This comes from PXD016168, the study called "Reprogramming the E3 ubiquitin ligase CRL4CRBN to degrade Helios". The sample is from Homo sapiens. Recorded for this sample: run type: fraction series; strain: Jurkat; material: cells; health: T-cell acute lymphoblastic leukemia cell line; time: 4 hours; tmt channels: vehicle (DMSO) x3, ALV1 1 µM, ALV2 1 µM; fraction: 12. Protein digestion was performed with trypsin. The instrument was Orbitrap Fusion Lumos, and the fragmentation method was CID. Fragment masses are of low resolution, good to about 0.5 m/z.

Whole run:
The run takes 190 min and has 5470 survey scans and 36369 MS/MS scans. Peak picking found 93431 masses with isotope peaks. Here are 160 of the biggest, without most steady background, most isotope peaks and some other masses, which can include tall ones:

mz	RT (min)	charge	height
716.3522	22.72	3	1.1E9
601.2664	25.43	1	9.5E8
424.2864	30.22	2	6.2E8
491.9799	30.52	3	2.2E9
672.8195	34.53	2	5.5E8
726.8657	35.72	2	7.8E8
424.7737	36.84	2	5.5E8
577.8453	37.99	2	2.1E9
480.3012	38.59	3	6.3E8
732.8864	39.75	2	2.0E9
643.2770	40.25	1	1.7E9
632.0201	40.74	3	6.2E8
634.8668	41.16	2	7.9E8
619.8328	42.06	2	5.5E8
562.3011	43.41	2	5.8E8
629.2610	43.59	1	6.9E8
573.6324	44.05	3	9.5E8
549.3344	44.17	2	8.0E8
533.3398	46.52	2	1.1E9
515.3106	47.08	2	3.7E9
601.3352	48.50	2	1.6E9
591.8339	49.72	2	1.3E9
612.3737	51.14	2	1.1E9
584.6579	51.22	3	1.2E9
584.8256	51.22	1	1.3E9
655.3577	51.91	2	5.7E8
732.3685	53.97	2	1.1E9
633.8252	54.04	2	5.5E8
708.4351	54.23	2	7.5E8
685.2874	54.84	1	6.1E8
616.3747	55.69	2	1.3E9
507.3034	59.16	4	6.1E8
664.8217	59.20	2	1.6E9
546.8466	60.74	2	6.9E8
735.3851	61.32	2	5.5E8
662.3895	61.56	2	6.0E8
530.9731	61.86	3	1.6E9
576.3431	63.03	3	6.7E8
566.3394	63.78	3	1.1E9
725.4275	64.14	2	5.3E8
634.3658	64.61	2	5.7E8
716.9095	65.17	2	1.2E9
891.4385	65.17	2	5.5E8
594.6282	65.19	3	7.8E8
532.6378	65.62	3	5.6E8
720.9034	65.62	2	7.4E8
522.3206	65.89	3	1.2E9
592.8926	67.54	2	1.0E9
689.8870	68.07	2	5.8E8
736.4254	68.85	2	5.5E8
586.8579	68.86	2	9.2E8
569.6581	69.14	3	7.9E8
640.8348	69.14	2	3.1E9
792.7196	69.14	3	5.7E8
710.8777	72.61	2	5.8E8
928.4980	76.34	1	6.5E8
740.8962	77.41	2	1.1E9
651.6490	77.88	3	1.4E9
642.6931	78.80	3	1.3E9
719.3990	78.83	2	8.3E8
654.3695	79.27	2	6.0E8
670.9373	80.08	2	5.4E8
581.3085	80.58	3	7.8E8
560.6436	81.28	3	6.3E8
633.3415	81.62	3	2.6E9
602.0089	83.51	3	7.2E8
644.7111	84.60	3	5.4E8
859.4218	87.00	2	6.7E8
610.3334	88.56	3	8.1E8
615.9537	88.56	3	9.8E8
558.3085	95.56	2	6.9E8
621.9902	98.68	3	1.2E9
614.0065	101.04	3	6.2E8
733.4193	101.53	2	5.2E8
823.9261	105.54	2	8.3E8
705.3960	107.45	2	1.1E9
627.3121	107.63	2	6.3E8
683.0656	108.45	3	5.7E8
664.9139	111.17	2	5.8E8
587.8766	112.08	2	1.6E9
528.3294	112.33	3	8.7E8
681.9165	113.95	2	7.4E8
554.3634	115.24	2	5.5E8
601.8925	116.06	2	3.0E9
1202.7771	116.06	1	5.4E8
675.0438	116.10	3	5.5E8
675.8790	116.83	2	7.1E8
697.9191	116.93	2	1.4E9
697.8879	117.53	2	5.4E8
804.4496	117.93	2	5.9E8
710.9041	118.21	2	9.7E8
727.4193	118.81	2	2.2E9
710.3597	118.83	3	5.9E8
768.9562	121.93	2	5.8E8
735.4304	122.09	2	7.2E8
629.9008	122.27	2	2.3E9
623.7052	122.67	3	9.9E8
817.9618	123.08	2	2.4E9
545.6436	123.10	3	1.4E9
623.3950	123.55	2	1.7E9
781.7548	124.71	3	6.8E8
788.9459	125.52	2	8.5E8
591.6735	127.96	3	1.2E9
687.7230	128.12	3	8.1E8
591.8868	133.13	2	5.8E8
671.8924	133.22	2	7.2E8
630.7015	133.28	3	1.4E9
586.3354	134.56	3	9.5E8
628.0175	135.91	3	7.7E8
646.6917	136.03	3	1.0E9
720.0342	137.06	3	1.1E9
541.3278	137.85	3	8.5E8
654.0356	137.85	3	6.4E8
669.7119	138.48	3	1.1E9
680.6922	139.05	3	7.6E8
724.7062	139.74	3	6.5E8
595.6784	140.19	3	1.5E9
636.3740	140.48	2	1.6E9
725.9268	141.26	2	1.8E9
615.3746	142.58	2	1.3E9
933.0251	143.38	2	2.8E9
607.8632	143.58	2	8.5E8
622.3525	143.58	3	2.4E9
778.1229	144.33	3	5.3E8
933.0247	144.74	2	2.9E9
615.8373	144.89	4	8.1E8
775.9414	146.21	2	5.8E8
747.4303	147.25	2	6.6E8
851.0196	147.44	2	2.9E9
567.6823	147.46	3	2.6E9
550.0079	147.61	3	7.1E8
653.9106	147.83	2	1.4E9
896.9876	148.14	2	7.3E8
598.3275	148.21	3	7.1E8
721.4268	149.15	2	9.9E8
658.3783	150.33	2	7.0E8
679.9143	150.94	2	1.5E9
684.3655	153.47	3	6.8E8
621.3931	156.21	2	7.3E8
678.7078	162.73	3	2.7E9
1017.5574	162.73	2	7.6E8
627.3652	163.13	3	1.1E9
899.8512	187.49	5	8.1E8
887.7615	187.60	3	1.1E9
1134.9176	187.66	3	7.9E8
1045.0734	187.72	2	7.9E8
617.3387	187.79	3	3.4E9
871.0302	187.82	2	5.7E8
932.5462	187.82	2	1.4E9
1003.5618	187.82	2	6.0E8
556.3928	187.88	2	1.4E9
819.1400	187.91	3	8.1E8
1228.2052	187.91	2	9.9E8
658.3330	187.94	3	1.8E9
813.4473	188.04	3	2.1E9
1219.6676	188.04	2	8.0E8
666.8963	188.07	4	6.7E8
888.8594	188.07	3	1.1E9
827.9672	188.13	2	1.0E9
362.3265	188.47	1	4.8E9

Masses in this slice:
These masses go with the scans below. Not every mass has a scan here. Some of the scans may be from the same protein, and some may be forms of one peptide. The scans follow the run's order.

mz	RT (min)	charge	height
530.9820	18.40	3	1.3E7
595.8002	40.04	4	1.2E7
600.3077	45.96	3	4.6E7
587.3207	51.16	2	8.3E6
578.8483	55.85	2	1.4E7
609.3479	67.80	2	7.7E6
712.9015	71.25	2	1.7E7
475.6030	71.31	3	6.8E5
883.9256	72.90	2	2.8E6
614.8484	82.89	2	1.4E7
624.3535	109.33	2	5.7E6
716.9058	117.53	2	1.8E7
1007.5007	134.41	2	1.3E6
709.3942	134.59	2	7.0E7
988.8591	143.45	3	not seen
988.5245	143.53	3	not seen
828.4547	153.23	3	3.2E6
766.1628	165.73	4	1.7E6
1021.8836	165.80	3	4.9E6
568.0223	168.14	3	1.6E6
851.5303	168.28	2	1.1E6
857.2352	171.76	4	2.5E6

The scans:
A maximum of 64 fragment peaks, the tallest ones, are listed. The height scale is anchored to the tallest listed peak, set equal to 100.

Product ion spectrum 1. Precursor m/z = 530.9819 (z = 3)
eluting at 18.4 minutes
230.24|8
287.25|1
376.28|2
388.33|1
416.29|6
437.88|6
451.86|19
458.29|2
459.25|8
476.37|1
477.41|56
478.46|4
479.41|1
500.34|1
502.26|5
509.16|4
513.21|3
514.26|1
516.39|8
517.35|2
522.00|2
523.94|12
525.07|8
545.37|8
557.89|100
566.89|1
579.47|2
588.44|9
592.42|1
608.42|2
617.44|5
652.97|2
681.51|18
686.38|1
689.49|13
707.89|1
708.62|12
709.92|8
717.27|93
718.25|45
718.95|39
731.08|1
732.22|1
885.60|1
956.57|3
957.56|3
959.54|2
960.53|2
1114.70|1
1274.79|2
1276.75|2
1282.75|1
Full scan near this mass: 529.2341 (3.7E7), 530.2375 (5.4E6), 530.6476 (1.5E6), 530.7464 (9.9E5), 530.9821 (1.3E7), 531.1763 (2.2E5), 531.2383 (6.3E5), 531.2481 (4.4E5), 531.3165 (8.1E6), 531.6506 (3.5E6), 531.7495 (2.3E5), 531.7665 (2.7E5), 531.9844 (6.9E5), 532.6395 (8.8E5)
Labelled peaks: y1+ at 376.28, y2+ at 477.41, y4+ at 689.49, y5++ at 523.94, y6++ at 588.44, b2+ at 416.29, b3+ at 545.37, b4++ at 451.86, b6+ at 1114.70, b6++ at 557.89, y2-H2O+ at 459.25, y2+ 13C at 478.46
Best match: (tmt)-GEEK(tmt)PDTK(tmt) - confident
Source protein: Protein CASC3 (CASC3, O15234)

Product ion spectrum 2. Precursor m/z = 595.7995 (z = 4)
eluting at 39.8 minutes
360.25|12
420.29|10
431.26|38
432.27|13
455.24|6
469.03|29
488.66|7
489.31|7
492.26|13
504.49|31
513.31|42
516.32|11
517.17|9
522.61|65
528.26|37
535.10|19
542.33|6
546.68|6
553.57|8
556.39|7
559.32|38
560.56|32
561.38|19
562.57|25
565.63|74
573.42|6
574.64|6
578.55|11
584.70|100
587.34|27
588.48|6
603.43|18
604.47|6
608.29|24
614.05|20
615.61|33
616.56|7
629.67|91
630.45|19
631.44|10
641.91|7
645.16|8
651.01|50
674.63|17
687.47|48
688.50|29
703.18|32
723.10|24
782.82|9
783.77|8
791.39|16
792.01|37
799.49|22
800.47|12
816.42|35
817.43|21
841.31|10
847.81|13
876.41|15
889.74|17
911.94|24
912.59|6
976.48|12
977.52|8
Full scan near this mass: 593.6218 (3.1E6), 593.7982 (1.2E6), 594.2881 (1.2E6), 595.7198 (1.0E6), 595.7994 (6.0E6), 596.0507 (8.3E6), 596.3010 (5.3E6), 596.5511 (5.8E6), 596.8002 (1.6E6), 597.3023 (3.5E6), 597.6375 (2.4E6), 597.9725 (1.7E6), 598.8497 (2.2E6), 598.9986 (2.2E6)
Labelled peaks: y3+ at 360.25, y4+ at 431.26, y5+ at 559.32, y8+ at 816.42, y9+ at 976.48, y9++ at 488.66, y10++ at 562.57, y13++ at 723.10, y14++ at 791.39, y14+++ at 528.26, y16++ at 889.74, b3+ at 516.32, b4+ at 603.43, b6+ at 799.49, b8++ at 504.49, b10++ at 629.67, b11++ at 703.18, b12+++ at 522.61, b13+++ at 565.63, b14++ at 876.41, b14+++ at 584.70, b15++ at 911.94, b16+++ at 651.01, y5-NH3+ at 542.33, b7++ or b11+++ at 469.03, y7+ or y12++ at 687.47, y4+ 13C at 432.27, b4+ 13C at 604.47, b6+ 13C at 800.47, y8+ 13C at 817.43, y9+ 13C at 977.52
Best match: (tmt)-GTQSPVHALHFC(cam)EGAQAQGR - confident
Source protein: Guanine nucleotide-binding protein subunit beta-like protein 1 (GNB1L, Q9BYB4)

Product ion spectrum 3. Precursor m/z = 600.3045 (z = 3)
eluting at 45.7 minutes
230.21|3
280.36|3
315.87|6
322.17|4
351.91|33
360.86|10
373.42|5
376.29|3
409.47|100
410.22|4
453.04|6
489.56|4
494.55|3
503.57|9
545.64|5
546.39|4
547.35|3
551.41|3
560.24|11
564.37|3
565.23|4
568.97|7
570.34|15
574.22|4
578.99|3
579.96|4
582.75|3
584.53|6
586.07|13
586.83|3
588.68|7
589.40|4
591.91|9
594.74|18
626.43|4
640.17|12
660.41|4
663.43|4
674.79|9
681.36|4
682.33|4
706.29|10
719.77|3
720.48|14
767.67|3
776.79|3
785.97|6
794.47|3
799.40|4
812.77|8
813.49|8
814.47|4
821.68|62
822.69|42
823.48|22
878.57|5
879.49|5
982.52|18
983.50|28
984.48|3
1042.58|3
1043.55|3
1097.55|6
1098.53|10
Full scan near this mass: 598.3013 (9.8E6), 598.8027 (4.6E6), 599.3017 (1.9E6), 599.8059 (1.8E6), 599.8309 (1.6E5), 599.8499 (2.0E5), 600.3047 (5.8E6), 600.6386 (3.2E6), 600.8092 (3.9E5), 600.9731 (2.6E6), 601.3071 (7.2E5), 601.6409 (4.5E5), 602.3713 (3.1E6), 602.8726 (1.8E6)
Labelled peaks: y4+ at 681.36, y5+ at 794.47, y7+ at 982.52, y8+ at 1097.55, b2++ at 351.91, b3++ at 409.47, b5++ at 503.57, b6++ at 560.24, b7++ at 640.17, b9++ at 812.77, p-H2O+++ at 594.74
Best match: (tmt)-K(tmt)DDSTLC(cam)C(cam)WR - confident
Source protein: tRNA wybutosine-synthesizing protein 4 (LCMT2, O60294)

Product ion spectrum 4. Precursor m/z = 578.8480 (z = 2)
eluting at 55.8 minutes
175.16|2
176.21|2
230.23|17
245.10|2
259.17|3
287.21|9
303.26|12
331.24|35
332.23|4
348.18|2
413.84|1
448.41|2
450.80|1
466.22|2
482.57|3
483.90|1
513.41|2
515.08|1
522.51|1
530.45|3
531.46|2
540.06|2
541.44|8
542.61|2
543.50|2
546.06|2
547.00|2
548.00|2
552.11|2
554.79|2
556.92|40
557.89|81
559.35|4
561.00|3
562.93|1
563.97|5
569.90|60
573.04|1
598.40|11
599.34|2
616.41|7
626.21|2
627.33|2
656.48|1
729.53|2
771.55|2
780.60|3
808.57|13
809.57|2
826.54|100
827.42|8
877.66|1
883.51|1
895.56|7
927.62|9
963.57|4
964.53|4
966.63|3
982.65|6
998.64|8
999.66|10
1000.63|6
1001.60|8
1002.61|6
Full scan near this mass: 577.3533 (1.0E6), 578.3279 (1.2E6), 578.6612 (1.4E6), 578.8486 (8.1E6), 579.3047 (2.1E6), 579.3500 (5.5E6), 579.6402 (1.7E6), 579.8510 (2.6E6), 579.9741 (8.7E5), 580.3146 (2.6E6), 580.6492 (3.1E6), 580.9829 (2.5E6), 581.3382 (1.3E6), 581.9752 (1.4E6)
Labelled peaks: y1+ at 175.16, y5+ at 559.35, y6+ at 616.41, y7+ at 729.53, y8+ at 826.54, b1+ at 331.24, b3+ at 541.44, b4+ at 598.40, b6+ at 808.57, b7+ at 895.56, b8+ at 982.65, b8-H2O+ at 964.53, a1+ at 303.26, a3+ at 513.41, a6+ at 780.60, p-H2O++ at 569.90, b3+ 13C at 542.61, y8+ 13C at 827.42
Best match: (tmt)-TPLGPLSSR - confident
Source protein: Forkhead box protein K2 (FOXK2, Q01167)

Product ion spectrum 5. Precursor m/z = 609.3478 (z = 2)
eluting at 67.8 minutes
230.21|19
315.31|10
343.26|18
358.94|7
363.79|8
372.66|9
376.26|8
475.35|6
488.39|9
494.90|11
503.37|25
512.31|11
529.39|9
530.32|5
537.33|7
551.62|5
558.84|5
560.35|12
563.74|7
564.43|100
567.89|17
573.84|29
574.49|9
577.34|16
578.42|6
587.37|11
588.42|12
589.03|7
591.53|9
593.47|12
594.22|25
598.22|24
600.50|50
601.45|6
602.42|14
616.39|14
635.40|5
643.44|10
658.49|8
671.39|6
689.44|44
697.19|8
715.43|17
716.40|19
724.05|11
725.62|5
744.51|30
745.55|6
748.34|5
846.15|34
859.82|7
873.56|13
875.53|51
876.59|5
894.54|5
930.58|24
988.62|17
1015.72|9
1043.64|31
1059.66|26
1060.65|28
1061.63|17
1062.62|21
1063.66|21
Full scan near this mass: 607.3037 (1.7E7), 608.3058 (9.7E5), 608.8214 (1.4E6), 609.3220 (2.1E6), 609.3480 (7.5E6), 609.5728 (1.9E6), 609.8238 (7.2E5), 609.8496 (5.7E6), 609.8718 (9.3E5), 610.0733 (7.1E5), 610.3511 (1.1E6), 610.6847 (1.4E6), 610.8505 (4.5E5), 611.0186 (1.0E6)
Labelled peaks: y5+ at 529.39, y6+ at 616.39, y7+ at 715.43, y8+ at 875.53, b1+ at 343.26, b2+ at 503.37, b3+ at 602.42, b4+ at 689.44, b6+ at 873.56, b7+ at 930.58, b8+ at 1043.64, y5-NH3+ at 512.31, b4-H2O+ at 671.39, a1+ at 315.31, a2+ at 475.35, a3+ at 574.49, p-H2O++ at 600.50, y8+ 13C at 876.59
Best match: (tmt)-LC(cam)VSPSGLR - confident
Source protein: TBC1 domain family member 1 (TBC1D1, Q86TI0)

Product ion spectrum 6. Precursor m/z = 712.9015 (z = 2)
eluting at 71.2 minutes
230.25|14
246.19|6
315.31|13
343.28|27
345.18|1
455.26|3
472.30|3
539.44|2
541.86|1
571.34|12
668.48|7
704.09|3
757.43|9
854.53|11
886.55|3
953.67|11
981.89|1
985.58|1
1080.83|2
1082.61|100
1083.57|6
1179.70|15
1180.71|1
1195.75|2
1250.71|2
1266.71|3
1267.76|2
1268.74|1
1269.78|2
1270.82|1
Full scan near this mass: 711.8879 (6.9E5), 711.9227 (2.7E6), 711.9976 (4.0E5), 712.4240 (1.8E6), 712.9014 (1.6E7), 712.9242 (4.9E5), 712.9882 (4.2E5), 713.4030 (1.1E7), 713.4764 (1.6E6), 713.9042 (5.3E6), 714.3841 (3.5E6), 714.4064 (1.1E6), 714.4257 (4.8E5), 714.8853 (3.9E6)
Labelled peaks: y2+ at 246.19, y4+ at 472.30, y5+ at 571.34, y7+ at 757.43, y8+ at 886.55, y10+ at 1082.61, b1+ at 343.28, b3+ at 539.44, b4+ at 668.48, b6+ at 854.53, b7+ at 953.67, b9+ at 1179.70, b10+ at 1250.71, y4-NH3+ at 455.26, a1+ at 315.31, p-H2O++ at 704.09, y10+ 13C at 1083.57, b9+ 13C at 1180.71
Best match: (tmt)-IPVEGEVPEAR - confident
Source protein: tRNA wybutosine-synthesizing protein 4 (LCMT2, O60294)

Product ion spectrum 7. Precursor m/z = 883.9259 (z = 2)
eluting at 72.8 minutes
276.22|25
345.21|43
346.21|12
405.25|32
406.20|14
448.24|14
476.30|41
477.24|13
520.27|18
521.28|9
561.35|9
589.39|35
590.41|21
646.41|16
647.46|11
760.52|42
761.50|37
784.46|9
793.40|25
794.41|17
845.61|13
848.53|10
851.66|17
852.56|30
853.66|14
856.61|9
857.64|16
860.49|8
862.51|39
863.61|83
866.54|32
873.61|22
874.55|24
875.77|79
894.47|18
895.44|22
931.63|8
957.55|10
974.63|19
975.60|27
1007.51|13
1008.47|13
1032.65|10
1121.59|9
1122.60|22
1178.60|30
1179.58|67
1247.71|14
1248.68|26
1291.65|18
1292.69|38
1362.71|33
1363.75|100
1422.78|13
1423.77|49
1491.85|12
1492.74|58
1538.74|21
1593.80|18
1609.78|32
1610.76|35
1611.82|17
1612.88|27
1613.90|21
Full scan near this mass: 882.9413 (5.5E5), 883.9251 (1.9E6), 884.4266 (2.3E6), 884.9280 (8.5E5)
Labelled peaks: y2+ at 276.22, y3+ at 405.25, y4+ at 520.27, y7+ at 793.40, y8+ at 894.47, y9+ at 1007.51, y10+ at 1121.59, y11+ at 1178.60, y12+ at 1291.65, y13+ at 1422.78, b1+ at 345.21, b2+ at 476.30, b3+ at 589.39, b4+ at 646.41, b5+ at 760.52, b6+ at 873.61, b7+ at 974.63, b10+ at 1247.71, b11+ at 1362.71, b12+ at 1491.85, b6-NH3+ at 856.61, b7-NH3+ at 957.55, a3+ at 561.35, a6+ at 845.61, b2+ 13C at 477.24
Best match: (tmt)-DMLGNITGSEDETR - confident
Source protein: Intermembrane lipid transfer protein VPS13B (VPS13B, Q7Z7G8)

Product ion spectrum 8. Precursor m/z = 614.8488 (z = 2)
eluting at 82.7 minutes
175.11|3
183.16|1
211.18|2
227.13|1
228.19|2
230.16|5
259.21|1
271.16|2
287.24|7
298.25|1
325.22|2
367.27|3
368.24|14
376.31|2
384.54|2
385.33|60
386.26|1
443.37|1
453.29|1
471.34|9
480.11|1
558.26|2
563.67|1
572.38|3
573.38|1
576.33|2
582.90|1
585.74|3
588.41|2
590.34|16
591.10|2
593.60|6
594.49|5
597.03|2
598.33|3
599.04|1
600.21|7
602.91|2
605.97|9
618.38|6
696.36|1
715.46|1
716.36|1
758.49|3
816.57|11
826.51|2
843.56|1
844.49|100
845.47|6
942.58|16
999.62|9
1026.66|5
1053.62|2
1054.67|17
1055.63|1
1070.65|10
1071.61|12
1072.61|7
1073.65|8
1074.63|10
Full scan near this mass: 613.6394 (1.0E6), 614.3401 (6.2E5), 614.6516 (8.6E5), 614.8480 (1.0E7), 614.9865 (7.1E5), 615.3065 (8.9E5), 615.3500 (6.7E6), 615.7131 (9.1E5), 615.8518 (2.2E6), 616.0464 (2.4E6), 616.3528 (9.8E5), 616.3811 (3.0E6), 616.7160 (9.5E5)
Labelled peaks: y1+ at 175.11, y3+ at 385.33, y6+ at 758.49, y8+ at 942.58, b1+ at 287.24, b3+ at 471.34, b4+ at 618.38, b5+ at 715.46, b6+ at 844.49, b8+ at 1054.67, y3-NH3+ at 368.24, a4+ at 590.34, a6+ at 816.57, a8+ at 1026.66, p-H2O++ at 605.97, y3+ 13C at 386.26, b8+ 13C at 1055.63
Best match: (tmt)-GPSFPEPLR - confident
Source protein: Uroporphyrinogen decarboxylase (UROD, P06132)

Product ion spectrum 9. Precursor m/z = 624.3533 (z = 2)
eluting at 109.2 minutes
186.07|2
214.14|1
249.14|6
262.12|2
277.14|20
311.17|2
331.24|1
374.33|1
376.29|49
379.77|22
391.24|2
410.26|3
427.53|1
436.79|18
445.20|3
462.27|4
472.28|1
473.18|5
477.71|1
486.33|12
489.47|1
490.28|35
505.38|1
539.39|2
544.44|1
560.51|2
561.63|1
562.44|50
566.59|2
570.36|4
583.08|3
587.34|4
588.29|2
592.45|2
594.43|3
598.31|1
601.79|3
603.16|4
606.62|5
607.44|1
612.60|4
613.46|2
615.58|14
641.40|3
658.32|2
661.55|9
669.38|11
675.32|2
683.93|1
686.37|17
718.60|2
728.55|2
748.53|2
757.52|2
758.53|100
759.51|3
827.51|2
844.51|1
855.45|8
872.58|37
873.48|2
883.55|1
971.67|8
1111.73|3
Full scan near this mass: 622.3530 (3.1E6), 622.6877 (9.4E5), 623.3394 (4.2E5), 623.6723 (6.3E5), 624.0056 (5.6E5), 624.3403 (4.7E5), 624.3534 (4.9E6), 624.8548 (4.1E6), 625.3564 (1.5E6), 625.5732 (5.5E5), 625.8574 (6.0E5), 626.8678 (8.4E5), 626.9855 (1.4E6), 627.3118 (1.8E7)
Labelled peaks: y2+ at 562.44, y3+ at 661.55, y4+ at 758.53, y4++ at 379.77, y5+ at 872.58, y5++ at 436.79, y6+ at 971.67, y6++ at 486.33, b2+ at 277.14, b4+ at 490.28, b5+ at 587.34, b6+ at 686.37, b4-NH3+ at 473.18, b5-NH3+ at 570.36, b6-NH3+ at 669.38, b7-NH3+ at 855.45, a2+ at 249.14, a4+ at 462.27, y1+ or b3+ at 376.29, p-H2O++ at 615.58, b5+ 13C at 588.29, y4+ 13C at 759.51, y5+ 13C at 873.48
Best match: FEVNPVWK(tmt) - confident
Source protein: CTP synthase 1 (CTPS1, P17812)

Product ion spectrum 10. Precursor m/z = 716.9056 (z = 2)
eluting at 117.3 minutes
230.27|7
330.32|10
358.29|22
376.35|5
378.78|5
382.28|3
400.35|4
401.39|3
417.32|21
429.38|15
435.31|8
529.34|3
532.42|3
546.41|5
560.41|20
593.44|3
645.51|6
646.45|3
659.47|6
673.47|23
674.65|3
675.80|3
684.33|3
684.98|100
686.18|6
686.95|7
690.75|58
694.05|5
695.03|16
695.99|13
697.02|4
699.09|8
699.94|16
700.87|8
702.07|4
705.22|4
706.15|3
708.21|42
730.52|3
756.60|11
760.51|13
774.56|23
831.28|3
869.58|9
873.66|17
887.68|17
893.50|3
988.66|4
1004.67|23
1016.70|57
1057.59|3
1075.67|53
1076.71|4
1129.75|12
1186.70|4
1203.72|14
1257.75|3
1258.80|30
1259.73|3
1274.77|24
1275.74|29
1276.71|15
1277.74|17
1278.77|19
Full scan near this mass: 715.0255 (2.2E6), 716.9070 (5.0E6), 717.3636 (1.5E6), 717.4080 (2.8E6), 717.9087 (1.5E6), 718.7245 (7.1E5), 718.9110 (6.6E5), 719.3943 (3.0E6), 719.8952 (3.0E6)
Labelled peaks: y3+ at 417.32, y4+ at 546.41, y5+ at 659.47, y6+ at 760.51, y7+ at 873.66, y8+ at 1004.67, y9+ at 1075.67, b1+ at 358.29, b2+ at 429.38, b3+ at 560.41, b4+ at 673.47, b5+ at 774.56, b6+ at 887.68, b7+ at 1016.70, b8+ at 1129.75, b9+ at 1258.80, y3-NH3+ at 400.35, y9-H2O+ at 1057.59, b5-H2O+ at 756.60, b6-H2O+ at 869.58, a1+ at 330.32, a3+ at 532.42, a4+ at 645.51, a7+ at 988.66, p-H2O++ at 708.21, b4+ 13C at 674.65, y9+ 13C at 1076.71, b9+ 13C at 1259.73
Best match: (tmt)-QAMLTLELER - confident
Source protein: TBC1 domain family member 1 (TBC1D1, Q86TI0)

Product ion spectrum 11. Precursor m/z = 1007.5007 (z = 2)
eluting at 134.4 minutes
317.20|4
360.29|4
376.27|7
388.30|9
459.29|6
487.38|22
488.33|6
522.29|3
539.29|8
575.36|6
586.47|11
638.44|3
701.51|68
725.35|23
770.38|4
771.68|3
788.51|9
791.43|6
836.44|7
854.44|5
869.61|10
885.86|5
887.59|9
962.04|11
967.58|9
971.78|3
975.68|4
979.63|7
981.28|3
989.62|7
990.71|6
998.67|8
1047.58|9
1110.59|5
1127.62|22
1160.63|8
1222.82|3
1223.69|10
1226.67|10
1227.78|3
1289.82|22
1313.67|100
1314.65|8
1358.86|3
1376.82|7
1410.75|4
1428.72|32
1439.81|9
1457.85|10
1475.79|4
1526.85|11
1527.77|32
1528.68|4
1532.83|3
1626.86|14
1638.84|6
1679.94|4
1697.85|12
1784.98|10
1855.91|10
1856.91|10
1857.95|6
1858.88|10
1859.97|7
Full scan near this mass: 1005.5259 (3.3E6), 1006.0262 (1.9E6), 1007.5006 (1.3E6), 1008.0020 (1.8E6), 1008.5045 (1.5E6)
Labelled peaks: y4+ at 539.29, y5+ at 638.44, y6+ at 725.35, y7+ at 854.44, y8+ at 967.58, y9+ at 1127.62, y10+ at 1226.67, y11+ at 1313.67, y12+ at 1428.72, y13+ at 1527.77, y14+ at 1626.86, y15+ at 1697.85, b2+ at 388.30, b3+ at 487.38, b4+ at 586.47, b5+ at 701.51, b6+ at 788.51, b7+ at 887.59, b8+ at 1047.58, b9+ at 1160.63, b10+ at 1289.82, b11+ at 1376.82, b12+ at 1475.79, b13+ at 1532.83, b14+ at 1679.94, y4-NH3+ at 522.29, y7-H2O+ at 836.44, y9-NH3+ at 1110.59, y12-H2O+ at 1410.75, b6-H2O+ at 770.38, b7-H2O+ at 869.61, b11-H2O+ at 1358.86, b12-H2O+ at 1457.85, a2+ at 360.29, a3+ at 459.29, p-H2O++ at 998.67, b3+ 13C at 488.33, y10+ 13C at 1227.78, y11+ 13C at 1314.65, y13+ 13C at 1528.68
Best match: (tmt)-SAVVDSVC(cam)LESVGFC(cam)R - confident
Source protein: Guanine nucleotide-binding protein subunit beta-like protein 1 (GNB1L, Q9BYB4)

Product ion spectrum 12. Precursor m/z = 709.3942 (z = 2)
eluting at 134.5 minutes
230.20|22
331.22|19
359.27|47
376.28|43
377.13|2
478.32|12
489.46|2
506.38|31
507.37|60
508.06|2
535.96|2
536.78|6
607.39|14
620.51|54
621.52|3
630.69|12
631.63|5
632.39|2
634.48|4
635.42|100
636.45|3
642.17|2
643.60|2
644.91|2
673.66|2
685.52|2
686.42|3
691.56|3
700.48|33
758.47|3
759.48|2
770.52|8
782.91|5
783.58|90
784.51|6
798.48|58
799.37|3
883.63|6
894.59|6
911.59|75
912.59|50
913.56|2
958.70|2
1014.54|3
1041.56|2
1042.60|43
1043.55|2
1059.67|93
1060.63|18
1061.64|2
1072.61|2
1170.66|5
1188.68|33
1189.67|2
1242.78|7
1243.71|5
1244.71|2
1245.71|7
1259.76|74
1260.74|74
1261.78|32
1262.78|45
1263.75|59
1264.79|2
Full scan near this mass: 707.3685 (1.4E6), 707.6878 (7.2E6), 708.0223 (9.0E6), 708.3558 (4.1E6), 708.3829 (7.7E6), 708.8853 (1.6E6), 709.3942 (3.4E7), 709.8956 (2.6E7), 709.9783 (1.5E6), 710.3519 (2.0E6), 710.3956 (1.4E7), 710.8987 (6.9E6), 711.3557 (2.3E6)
Labelled peaks: y1+ at 376.28, y2+ at 507.37, y3+ at 620.51, y4+ at 783.58, y5+ at 912.59, y6+ at 1059.67, b1+ at 359.27, b2+ at 506.38, b3+ at 635.42, b4+ at 798.48, b5+ at 911.59, b6+ at 1042.60, y5-H2O+ at 894.59, a1+ at 331.22, a2+ at 478.32, a3+ at 607.39, a4+ at 770.52, a5+ at 883.63, a6+ at 1014.54, p-H2O++ at 700.48, y1+ 13C at 377.13, y3+ 13C at 621.52, b3+ 13C at 636.45, y4+ 13C at 784.51, b4+ 13C at 799.37, y5+ 13C at 913.56, b6+ 13C at 1043.55, y6+ 13C at 1060.63
Best match: (tmt)-EFEYLMK(tmt) - confident
Source protein: Forkhead box protein K2 (FOXK2, Q01167)

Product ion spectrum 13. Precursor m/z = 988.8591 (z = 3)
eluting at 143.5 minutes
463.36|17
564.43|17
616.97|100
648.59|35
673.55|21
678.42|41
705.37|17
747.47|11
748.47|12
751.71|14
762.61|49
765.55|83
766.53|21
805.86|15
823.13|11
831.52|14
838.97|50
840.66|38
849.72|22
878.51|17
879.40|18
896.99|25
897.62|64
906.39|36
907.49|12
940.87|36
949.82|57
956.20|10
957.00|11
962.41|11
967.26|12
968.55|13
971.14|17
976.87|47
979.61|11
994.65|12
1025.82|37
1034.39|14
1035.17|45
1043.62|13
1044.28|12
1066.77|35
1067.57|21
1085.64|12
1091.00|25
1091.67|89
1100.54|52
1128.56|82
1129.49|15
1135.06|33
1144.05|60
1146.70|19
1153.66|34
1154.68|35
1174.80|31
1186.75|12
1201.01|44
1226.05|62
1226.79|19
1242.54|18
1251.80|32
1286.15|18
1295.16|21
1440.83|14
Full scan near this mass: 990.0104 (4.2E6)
Labelled peaks: y2+ at 463.36, y3+ at 564.43, y4+ at 678.42, y5+ at 765.55, y6+ at 878.51, y7+ at 979.61, y8+ at 1066.77, y9+ at 1153.66, y12+ at 1440.83, y19++ at 1085.64, b7+ at 994.65, b10++ at 648.59, b12++ at 762.61, b13++ at 805.86, b14++ at 849.72, b15++ at 906.39, b16++ at 949.82, b18++ at 1043.62, b19++ at 1100.54, b20++ at 1144.05, b21++ at 1201.01, y5-H2O+ at 747.47, y5-NH3+ at 748.47, b14-H2O++ at 840.66, b15-H2O++ at 896.99, y5+ 13C at 766.53
Best match: (tmt)-GLQEHSISVDLDSSLSSTLSNTSK(tmt) with an M+1 precursor - fairly confident; or (tmt)-GLQ(deam)EHSISVDLDSSLSSTLSNTSK(tmt) - doubtful
Source protein: TBC1 domain family member 1 (TBC1D1, Q86TI0)

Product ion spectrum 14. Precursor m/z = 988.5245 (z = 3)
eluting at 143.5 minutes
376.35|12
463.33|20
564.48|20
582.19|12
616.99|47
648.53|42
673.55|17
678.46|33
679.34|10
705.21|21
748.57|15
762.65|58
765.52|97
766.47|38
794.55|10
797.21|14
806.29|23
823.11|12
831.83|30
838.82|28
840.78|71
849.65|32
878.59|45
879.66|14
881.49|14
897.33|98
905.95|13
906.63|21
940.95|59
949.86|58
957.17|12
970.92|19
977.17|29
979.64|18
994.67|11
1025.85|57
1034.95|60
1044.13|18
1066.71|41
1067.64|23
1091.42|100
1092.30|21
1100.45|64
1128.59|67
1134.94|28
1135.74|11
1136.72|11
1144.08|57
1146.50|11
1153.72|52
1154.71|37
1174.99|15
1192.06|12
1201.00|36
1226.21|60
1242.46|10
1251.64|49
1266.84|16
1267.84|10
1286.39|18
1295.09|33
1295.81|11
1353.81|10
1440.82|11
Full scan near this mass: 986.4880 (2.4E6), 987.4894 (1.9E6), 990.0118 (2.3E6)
Labelled peaks: y1+ at 376.35, y2+ at 463.33, y3+ at 564.48, y4+ at 678.46, y5+ at 765.52, y6+ at 878.59, y7+ at 979.64, y8+ at 1066.71, y9+ at 1153.72, y10+ at 1266.84, y11+ at 1353.81, y12+ at 1440.82, b5+ at 794.55, b6+ at 881.49, b7+ at 994.67, b10+ at 1295.81, b10++ at 648.53, b11++ at 705.21, b12++ at 762.65, b13++ at 806.29, b14++ at 849.65, b15++ at 905.95, b16++ at 949.86, b19++ at 1100.45, b20++ at 1144.08, b21++ at 1201.00, b23++ at 1295.09, y5-NH3+ at 748.57, b13-H2O++ at 797.21, y4+ 13C at 679.34, y5+ 13C at 766.47, y6+ 13C at 879.66, y8+ 13C at 1067.64, y9+ 13C at 1154.71, y10+ 13C at 1267.84
Best match: (tmt)-GLQEHSISVDLDSSLSSTLSNTSK(tmt) - confident
Source protein: TBC1 domain family member 1 (TBC1D1, Q86TI0)

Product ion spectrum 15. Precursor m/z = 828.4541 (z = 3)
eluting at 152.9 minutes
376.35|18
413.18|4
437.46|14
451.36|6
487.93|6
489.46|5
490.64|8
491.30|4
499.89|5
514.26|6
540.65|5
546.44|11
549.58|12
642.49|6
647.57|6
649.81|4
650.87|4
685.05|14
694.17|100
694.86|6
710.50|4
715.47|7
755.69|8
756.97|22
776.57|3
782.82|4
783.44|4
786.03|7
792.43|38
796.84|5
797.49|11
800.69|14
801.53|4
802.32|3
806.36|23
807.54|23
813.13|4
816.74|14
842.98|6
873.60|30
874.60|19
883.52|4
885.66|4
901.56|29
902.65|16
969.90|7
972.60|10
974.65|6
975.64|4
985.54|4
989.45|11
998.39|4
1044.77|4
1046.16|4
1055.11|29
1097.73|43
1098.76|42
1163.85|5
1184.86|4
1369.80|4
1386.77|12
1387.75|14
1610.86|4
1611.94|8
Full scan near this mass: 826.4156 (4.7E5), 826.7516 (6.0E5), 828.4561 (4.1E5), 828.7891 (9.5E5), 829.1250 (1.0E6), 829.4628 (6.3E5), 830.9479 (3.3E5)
Labelled peaks: y1+ at 376.35, y2+ at 489.46, y3+ at 546.44, y4+ at 647.57, y5+ at 776.57, y6+ at 873.60, y6++ at 437.46, y7+ at 974.65, y7++ at 487.93, y11+ at 1386.77, y11++ at 694.17, y13++ at 792.43, b4+ at 642.49, b6+ at 800.69, b7+ at 901.56, b9+ at 1097.73, b9++ at 549.58, b13++ at 755.69, b14+ at 1610.86, b14++ at 806.36, y11-NH3+ at 1369.80, y11-H2O++ at 685.05, b7-H2O+ at 883.52, b6+ 13C at 801.53, y6+ 13C at 874.60, b7+ 13C at 902.65, y7+ 13C at 975.64
Best match: (tmt)-MPALSATPVPADETPETGLK(tmt) - confident
Source protein: Protein AF-17 (MLLT6, P55198)

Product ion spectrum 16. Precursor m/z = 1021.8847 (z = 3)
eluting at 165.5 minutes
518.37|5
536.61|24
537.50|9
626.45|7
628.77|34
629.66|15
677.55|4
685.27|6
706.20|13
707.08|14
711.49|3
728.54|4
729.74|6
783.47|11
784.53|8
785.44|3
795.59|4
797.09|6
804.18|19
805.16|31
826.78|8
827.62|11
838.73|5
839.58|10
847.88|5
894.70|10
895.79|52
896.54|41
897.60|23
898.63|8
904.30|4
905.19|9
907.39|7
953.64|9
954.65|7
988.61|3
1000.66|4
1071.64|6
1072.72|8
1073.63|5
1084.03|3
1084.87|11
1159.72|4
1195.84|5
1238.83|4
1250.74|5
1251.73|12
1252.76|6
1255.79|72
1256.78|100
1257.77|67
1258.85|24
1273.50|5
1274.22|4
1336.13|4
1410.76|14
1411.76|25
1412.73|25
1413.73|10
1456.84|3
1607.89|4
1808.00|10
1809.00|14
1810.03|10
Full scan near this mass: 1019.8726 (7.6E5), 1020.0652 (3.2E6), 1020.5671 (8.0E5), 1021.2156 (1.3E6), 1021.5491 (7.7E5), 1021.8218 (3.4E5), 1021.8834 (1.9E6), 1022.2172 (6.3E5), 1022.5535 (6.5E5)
Labelled peaks: y4+ at 677.55, y8+ at 1071.64, y8++ at 536.61, y10+ at 1255.79, y10++ at 628.77, y12++ at 728.54, y14++ at 826.78, b3+ at 518.37, b6+ at 783.47, b8+ at 953.64, b11+ at 1250.74, b12+ at 1410.76, b14++ at 804.18, b16++ at 904.30, y10-NH3+ at 1238.83, b8+ 13C at 954.65
Best match: (tmt)-SNSPPALGPEAC(cam)PVSLPSPPEASTLK(tmt) with an M+2 precursor - fairly confident; or (tmt)-SN(deam)SPPALGPEAC(cam)PVSLPSPPEASTLK(tmt) with an M+1 precursor - doubtful
Source protein: Sharpin (SHARPIN, Q9H0F6)

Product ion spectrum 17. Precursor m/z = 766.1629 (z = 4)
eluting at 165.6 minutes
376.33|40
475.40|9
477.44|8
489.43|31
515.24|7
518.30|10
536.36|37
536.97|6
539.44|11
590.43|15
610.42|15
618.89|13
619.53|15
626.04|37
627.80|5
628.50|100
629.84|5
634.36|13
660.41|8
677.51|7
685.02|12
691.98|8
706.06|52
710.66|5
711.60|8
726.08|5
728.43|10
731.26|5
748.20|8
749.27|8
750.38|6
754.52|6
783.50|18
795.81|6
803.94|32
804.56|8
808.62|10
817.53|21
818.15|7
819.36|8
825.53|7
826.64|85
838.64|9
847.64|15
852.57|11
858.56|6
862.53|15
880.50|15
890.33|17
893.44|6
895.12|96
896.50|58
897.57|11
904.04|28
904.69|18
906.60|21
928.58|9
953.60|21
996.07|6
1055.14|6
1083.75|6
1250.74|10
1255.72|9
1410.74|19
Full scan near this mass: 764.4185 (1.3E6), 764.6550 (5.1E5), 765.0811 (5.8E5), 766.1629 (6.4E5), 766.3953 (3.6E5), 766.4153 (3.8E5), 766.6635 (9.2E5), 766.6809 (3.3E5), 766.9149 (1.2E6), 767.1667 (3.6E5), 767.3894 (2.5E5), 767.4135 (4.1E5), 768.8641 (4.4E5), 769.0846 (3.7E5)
Labelled peaks: y1+ at 376.33, y2+ at 489.43, y3+ at 590.43, y4+ at 677.51, y8++ at 536.36, y10+ at 1255.72, y10++ at 628.50, y11++ at 685.02, y12++ at 728.43, y14++ at 826.64, y15++ at 906.60, y18++ at 1055.14, y19++ at 1083.75, b3+ at 518.30, b6+ at 783.50, b7+ at 896.50, b8+ at 953.60, b11+ at 1250.74, b11++ at 626.04, b12+ at 1410.74, b12++ at 706.06, b13++ at 754.52, b14++ at 803.94, b15++ at 847.64, b16++ at 904.04, b18++ at 996.07, y4-NH3+ at 660.41, y14-H2O++ at 817.53, b15-H2O++ at 838.64, b16-H2O++ at 895.12, b7+ 13C at 897.57
Best match: (tmt)-SNSPPALGPEAC(cam)PVSLPSPPEASTLK(tmt) - confident
Source protein: Sharpin (SHARPIN, Q9H0F6)

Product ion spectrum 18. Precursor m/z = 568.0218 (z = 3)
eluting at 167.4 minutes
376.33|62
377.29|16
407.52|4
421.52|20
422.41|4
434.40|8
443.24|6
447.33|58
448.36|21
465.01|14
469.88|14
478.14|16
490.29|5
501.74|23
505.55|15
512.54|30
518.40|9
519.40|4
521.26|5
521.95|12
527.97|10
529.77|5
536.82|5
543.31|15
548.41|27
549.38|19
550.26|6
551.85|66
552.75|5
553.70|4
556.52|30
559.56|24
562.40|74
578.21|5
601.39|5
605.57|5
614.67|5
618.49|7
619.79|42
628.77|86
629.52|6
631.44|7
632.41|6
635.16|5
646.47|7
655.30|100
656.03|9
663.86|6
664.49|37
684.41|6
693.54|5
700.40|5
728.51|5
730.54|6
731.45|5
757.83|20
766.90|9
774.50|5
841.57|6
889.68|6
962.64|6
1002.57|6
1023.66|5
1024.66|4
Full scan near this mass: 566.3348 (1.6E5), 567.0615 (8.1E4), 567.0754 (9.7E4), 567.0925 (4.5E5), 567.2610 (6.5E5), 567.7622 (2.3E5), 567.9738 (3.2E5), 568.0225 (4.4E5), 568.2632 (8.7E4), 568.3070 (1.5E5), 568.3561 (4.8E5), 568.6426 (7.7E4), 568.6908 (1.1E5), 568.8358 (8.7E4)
Labelled peaks: y1+ at 376.33, y2+ at 447.33, y3+ at 548.41, y8++ at 551.85, b4+ at 728.51, b5+ at 841.57, b5++ at 421.52, b6++ at 478.14, b9++ at 628.77, b7-H2O++ at 512.54, p-H2O+++ at 562.40, y1+ 13C at 377.29, y2+ 13C at 448.36
Best match: (tmt)-LQEQILSLTAK(tmt) - confident
Source protein: Protein AF-17 (MLLT6, P55198)

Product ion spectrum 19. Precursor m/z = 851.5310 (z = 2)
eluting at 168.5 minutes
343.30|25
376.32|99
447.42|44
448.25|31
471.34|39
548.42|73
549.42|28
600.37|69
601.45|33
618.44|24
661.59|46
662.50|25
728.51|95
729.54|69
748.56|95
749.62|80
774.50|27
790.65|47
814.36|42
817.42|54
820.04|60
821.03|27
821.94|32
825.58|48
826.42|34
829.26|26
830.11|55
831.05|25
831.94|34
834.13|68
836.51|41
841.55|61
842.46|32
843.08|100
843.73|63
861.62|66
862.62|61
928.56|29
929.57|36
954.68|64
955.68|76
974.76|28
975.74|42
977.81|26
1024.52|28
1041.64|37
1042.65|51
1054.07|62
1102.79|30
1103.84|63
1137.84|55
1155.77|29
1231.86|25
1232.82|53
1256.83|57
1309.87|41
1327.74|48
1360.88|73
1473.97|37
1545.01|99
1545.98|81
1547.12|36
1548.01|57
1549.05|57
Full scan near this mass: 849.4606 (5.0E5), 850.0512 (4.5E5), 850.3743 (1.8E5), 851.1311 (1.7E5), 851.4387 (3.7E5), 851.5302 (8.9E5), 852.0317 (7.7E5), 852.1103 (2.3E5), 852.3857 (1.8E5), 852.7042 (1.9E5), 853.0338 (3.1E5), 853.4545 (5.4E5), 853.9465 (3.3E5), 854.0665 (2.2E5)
The same neutral mass as scan 18, at another charge. The peaks in common include that scan's b4+, b5+, y1+, y2+ and y3+.
Labelled peaks: y1+ at 376.32, y2+ at 447.42, y3+ at 548.42, y4+ at 661.59, y5+ at 748.56, y6+ at 861.62, y7+ at 974.76, y8+ at 1102.79, y9+ at 1231.86, b1+ at 343.30, b2+ at 471.34, b3+ at 600.37, b4+ at 728.51, b5+ at 841.55, b6+ at 954.68, b7+ at 1041.64, b7-NH3+ at 1024.52, y3+ 13C at 549.42, b3+ 13C at 601.45, y4+ 13C at 662.50
Best match: (tmt)-LQEQILSLTAK(tmt) - confident
Source protein: Protein AF-17 (MLLT6, P55198)

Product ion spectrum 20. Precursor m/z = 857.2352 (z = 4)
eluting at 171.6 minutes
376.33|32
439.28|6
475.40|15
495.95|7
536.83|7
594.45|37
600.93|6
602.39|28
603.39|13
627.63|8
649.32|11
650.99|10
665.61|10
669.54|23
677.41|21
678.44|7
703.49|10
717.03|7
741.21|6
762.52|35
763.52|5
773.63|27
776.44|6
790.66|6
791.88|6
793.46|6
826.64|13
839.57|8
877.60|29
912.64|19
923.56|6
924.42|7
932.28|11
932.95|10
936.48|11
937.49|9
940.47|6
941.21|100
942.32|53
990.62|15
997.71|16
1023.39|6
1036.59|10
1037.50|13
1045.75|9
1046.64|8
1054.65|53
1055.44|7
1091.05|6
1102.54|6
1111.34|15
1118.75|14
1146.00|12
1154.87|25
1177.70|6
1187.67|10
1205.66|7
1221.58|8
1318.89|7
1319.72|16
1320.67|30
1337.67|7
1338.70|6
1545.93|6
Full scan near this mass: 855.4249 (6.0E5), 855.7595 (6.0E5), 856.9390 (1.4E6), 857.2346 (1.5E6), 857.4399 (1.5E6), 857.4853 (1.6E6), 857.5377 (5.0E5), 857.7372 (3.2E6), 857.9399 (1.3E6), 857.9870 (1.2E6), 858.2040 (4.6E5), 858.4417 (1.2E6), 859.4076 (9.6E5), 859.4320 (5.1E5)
Labelled peaks: y1+ at 376.33, y3+ at 602.39, y5++ at 536.83, y6++ at 600.93, y7++ at 669.54, y9++ at 826.64, y11++ at 912.64, y12++ at 941.21, y13++ at 997.71, y13+++ at 665.61, y14++ at 1054.65, y14+++ at 703.49, y15++ at 1111.34, y15+++ at 741.21, y16++ at 1154.87, b3+ at 649.32, b4+ at 762.52, b5+ at 877.60, b5++ at 439.28, b6+ at 990.62, b7+ at 1118.75, b8+ at 1205.66, b9+ at 1318.89, b11+ at 1545.93, b11++ at 773.63, y12-H2O++ at 932.28, b8-H2O+ at 1187.67, y3+ 13C at 603.39, b4+ 13C at 763.52
Best match: (tmt)-QYQIDLQSINIGTAQWHQLK(tmt)PEK(tmt) - confident
Source protein: Intermembrane lipid transfer protein VPS13B (VPS13B, Q7Z7G8)

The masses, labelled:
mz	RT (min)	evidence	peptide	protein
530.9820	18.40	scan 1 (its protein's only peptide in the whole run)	(tmt)-GEEK(tmt)PDTK(tmt)	CASC3 (rests on one peptide)
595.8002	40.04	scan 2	(tmt)-GTQSPVHALHFC(cam)EGAQAQGR	GNB1L
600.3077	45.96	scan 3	(tmt)-K(tmt)DDSTLC(cam)C(cam)WR	LCMT2
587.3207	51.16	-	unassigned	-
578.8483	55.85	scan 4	(tmt)-TPLGPLSSR	FOXK2
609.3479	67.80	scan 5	(tmt)-LC(cam)VSPSGLR	TBC1D1
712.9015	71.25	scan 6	(tmt)-IPVEGEVPEAR	LCMT2
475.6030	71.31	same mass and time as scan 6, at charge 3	(tmt)-IPVEGEVPEAR	LCMT2
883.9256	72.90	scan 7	(tmt)-DMLGNITGSEDETR	VPS13B
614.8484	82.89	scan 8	(tmt)-GPSFPEPLR	UROD
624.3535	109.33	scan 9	FEVNPVWK(tmt)	CTPS1
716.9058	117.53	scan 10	(tmt)-QAMLTLELER	TBC1D1
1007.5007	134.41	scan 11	(tmt)-SAVVDSVC(cam)LESVGFC(cam)R	GNB1L
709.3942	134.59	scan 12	(tmt)-EFEYLMK(tmt)	FOXK2
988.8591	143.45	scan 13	(tmt)-GLQEHSISVDLDSSLSSTLSNTSK(tmt) with an M+1 precursor	TBC1D1
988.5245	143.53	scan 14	(tmt)-GLQEHSISVDLDSSLSSTLSNTSK(tmt)	TBC1D1
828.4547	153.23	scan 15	(tmt)-MPALSATPVPADETPETGLK(tmt)	MLLT6
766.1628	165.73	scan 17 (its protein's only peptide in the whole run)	(tmt)-SNSPPALGPEAC(cam)PVSLPSPPEASTLK(tmt)	SHARPIN (rests on one peptide)
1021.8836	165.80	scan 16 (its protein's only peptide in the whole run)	(tmt)-SNSPPALGPEAC(cam)PVSLPSPPEASTLK(tmt) with an M+2 precursor	SHARPIN (rests on one peptide)
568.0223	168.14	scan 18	(tmt)-LQEQILSLTAK(tmt)	MLLT6
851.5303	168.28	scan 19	(tmt)-LQEQILSLTAK(tmt)	MLLT6
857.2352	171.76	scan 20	(tmt)-QYQIDLQSINIGTAQWHQLK(tmt)PEK(tmt)	VPS13B

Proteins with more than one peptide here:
- Scans 2 and 11: 2 peptides of Guanine nucleotide-binding protein subunit beta-like protein 1 (GNB1L, Q9BYB4). These scans cover residues 18-37 and 102-117 of its 327 residues.
- Scans 3 and 6: 2 peptides of tRNA wybutosine-synthesizing protein 4 (LCMT2, O60294). These scans cover residues 472-481 and 524-534 of its 686 residues.
- Scans 4 and 12: 2 peptides of Forkhead box protein K2 (FOXK2, Q01167). These scans cover residues 44-50 and 360-368 of its 660 residues.
- Scans 5, 10, 13 and 14: 3 peptides of TBC1 domain family member 1 (TBC1D1, Q86TI0). These scans cover residues 66-74, 520-543 and 1127-1136 of its 1168 residues.
- Scans 7 and 20: 2 peptides of Intermembrane lipid transfer protein VPS13B (VPS13B, Q7Z7G8). These scans cover residues 306-319 and 1626-1648 of its 4022 residues.
- Scans 15, 18 and 19: 2 peptides of Protein AF-17 (MLLT6, P55198). These scans cover residues 445-464 and 736-746 of its 1093 residues.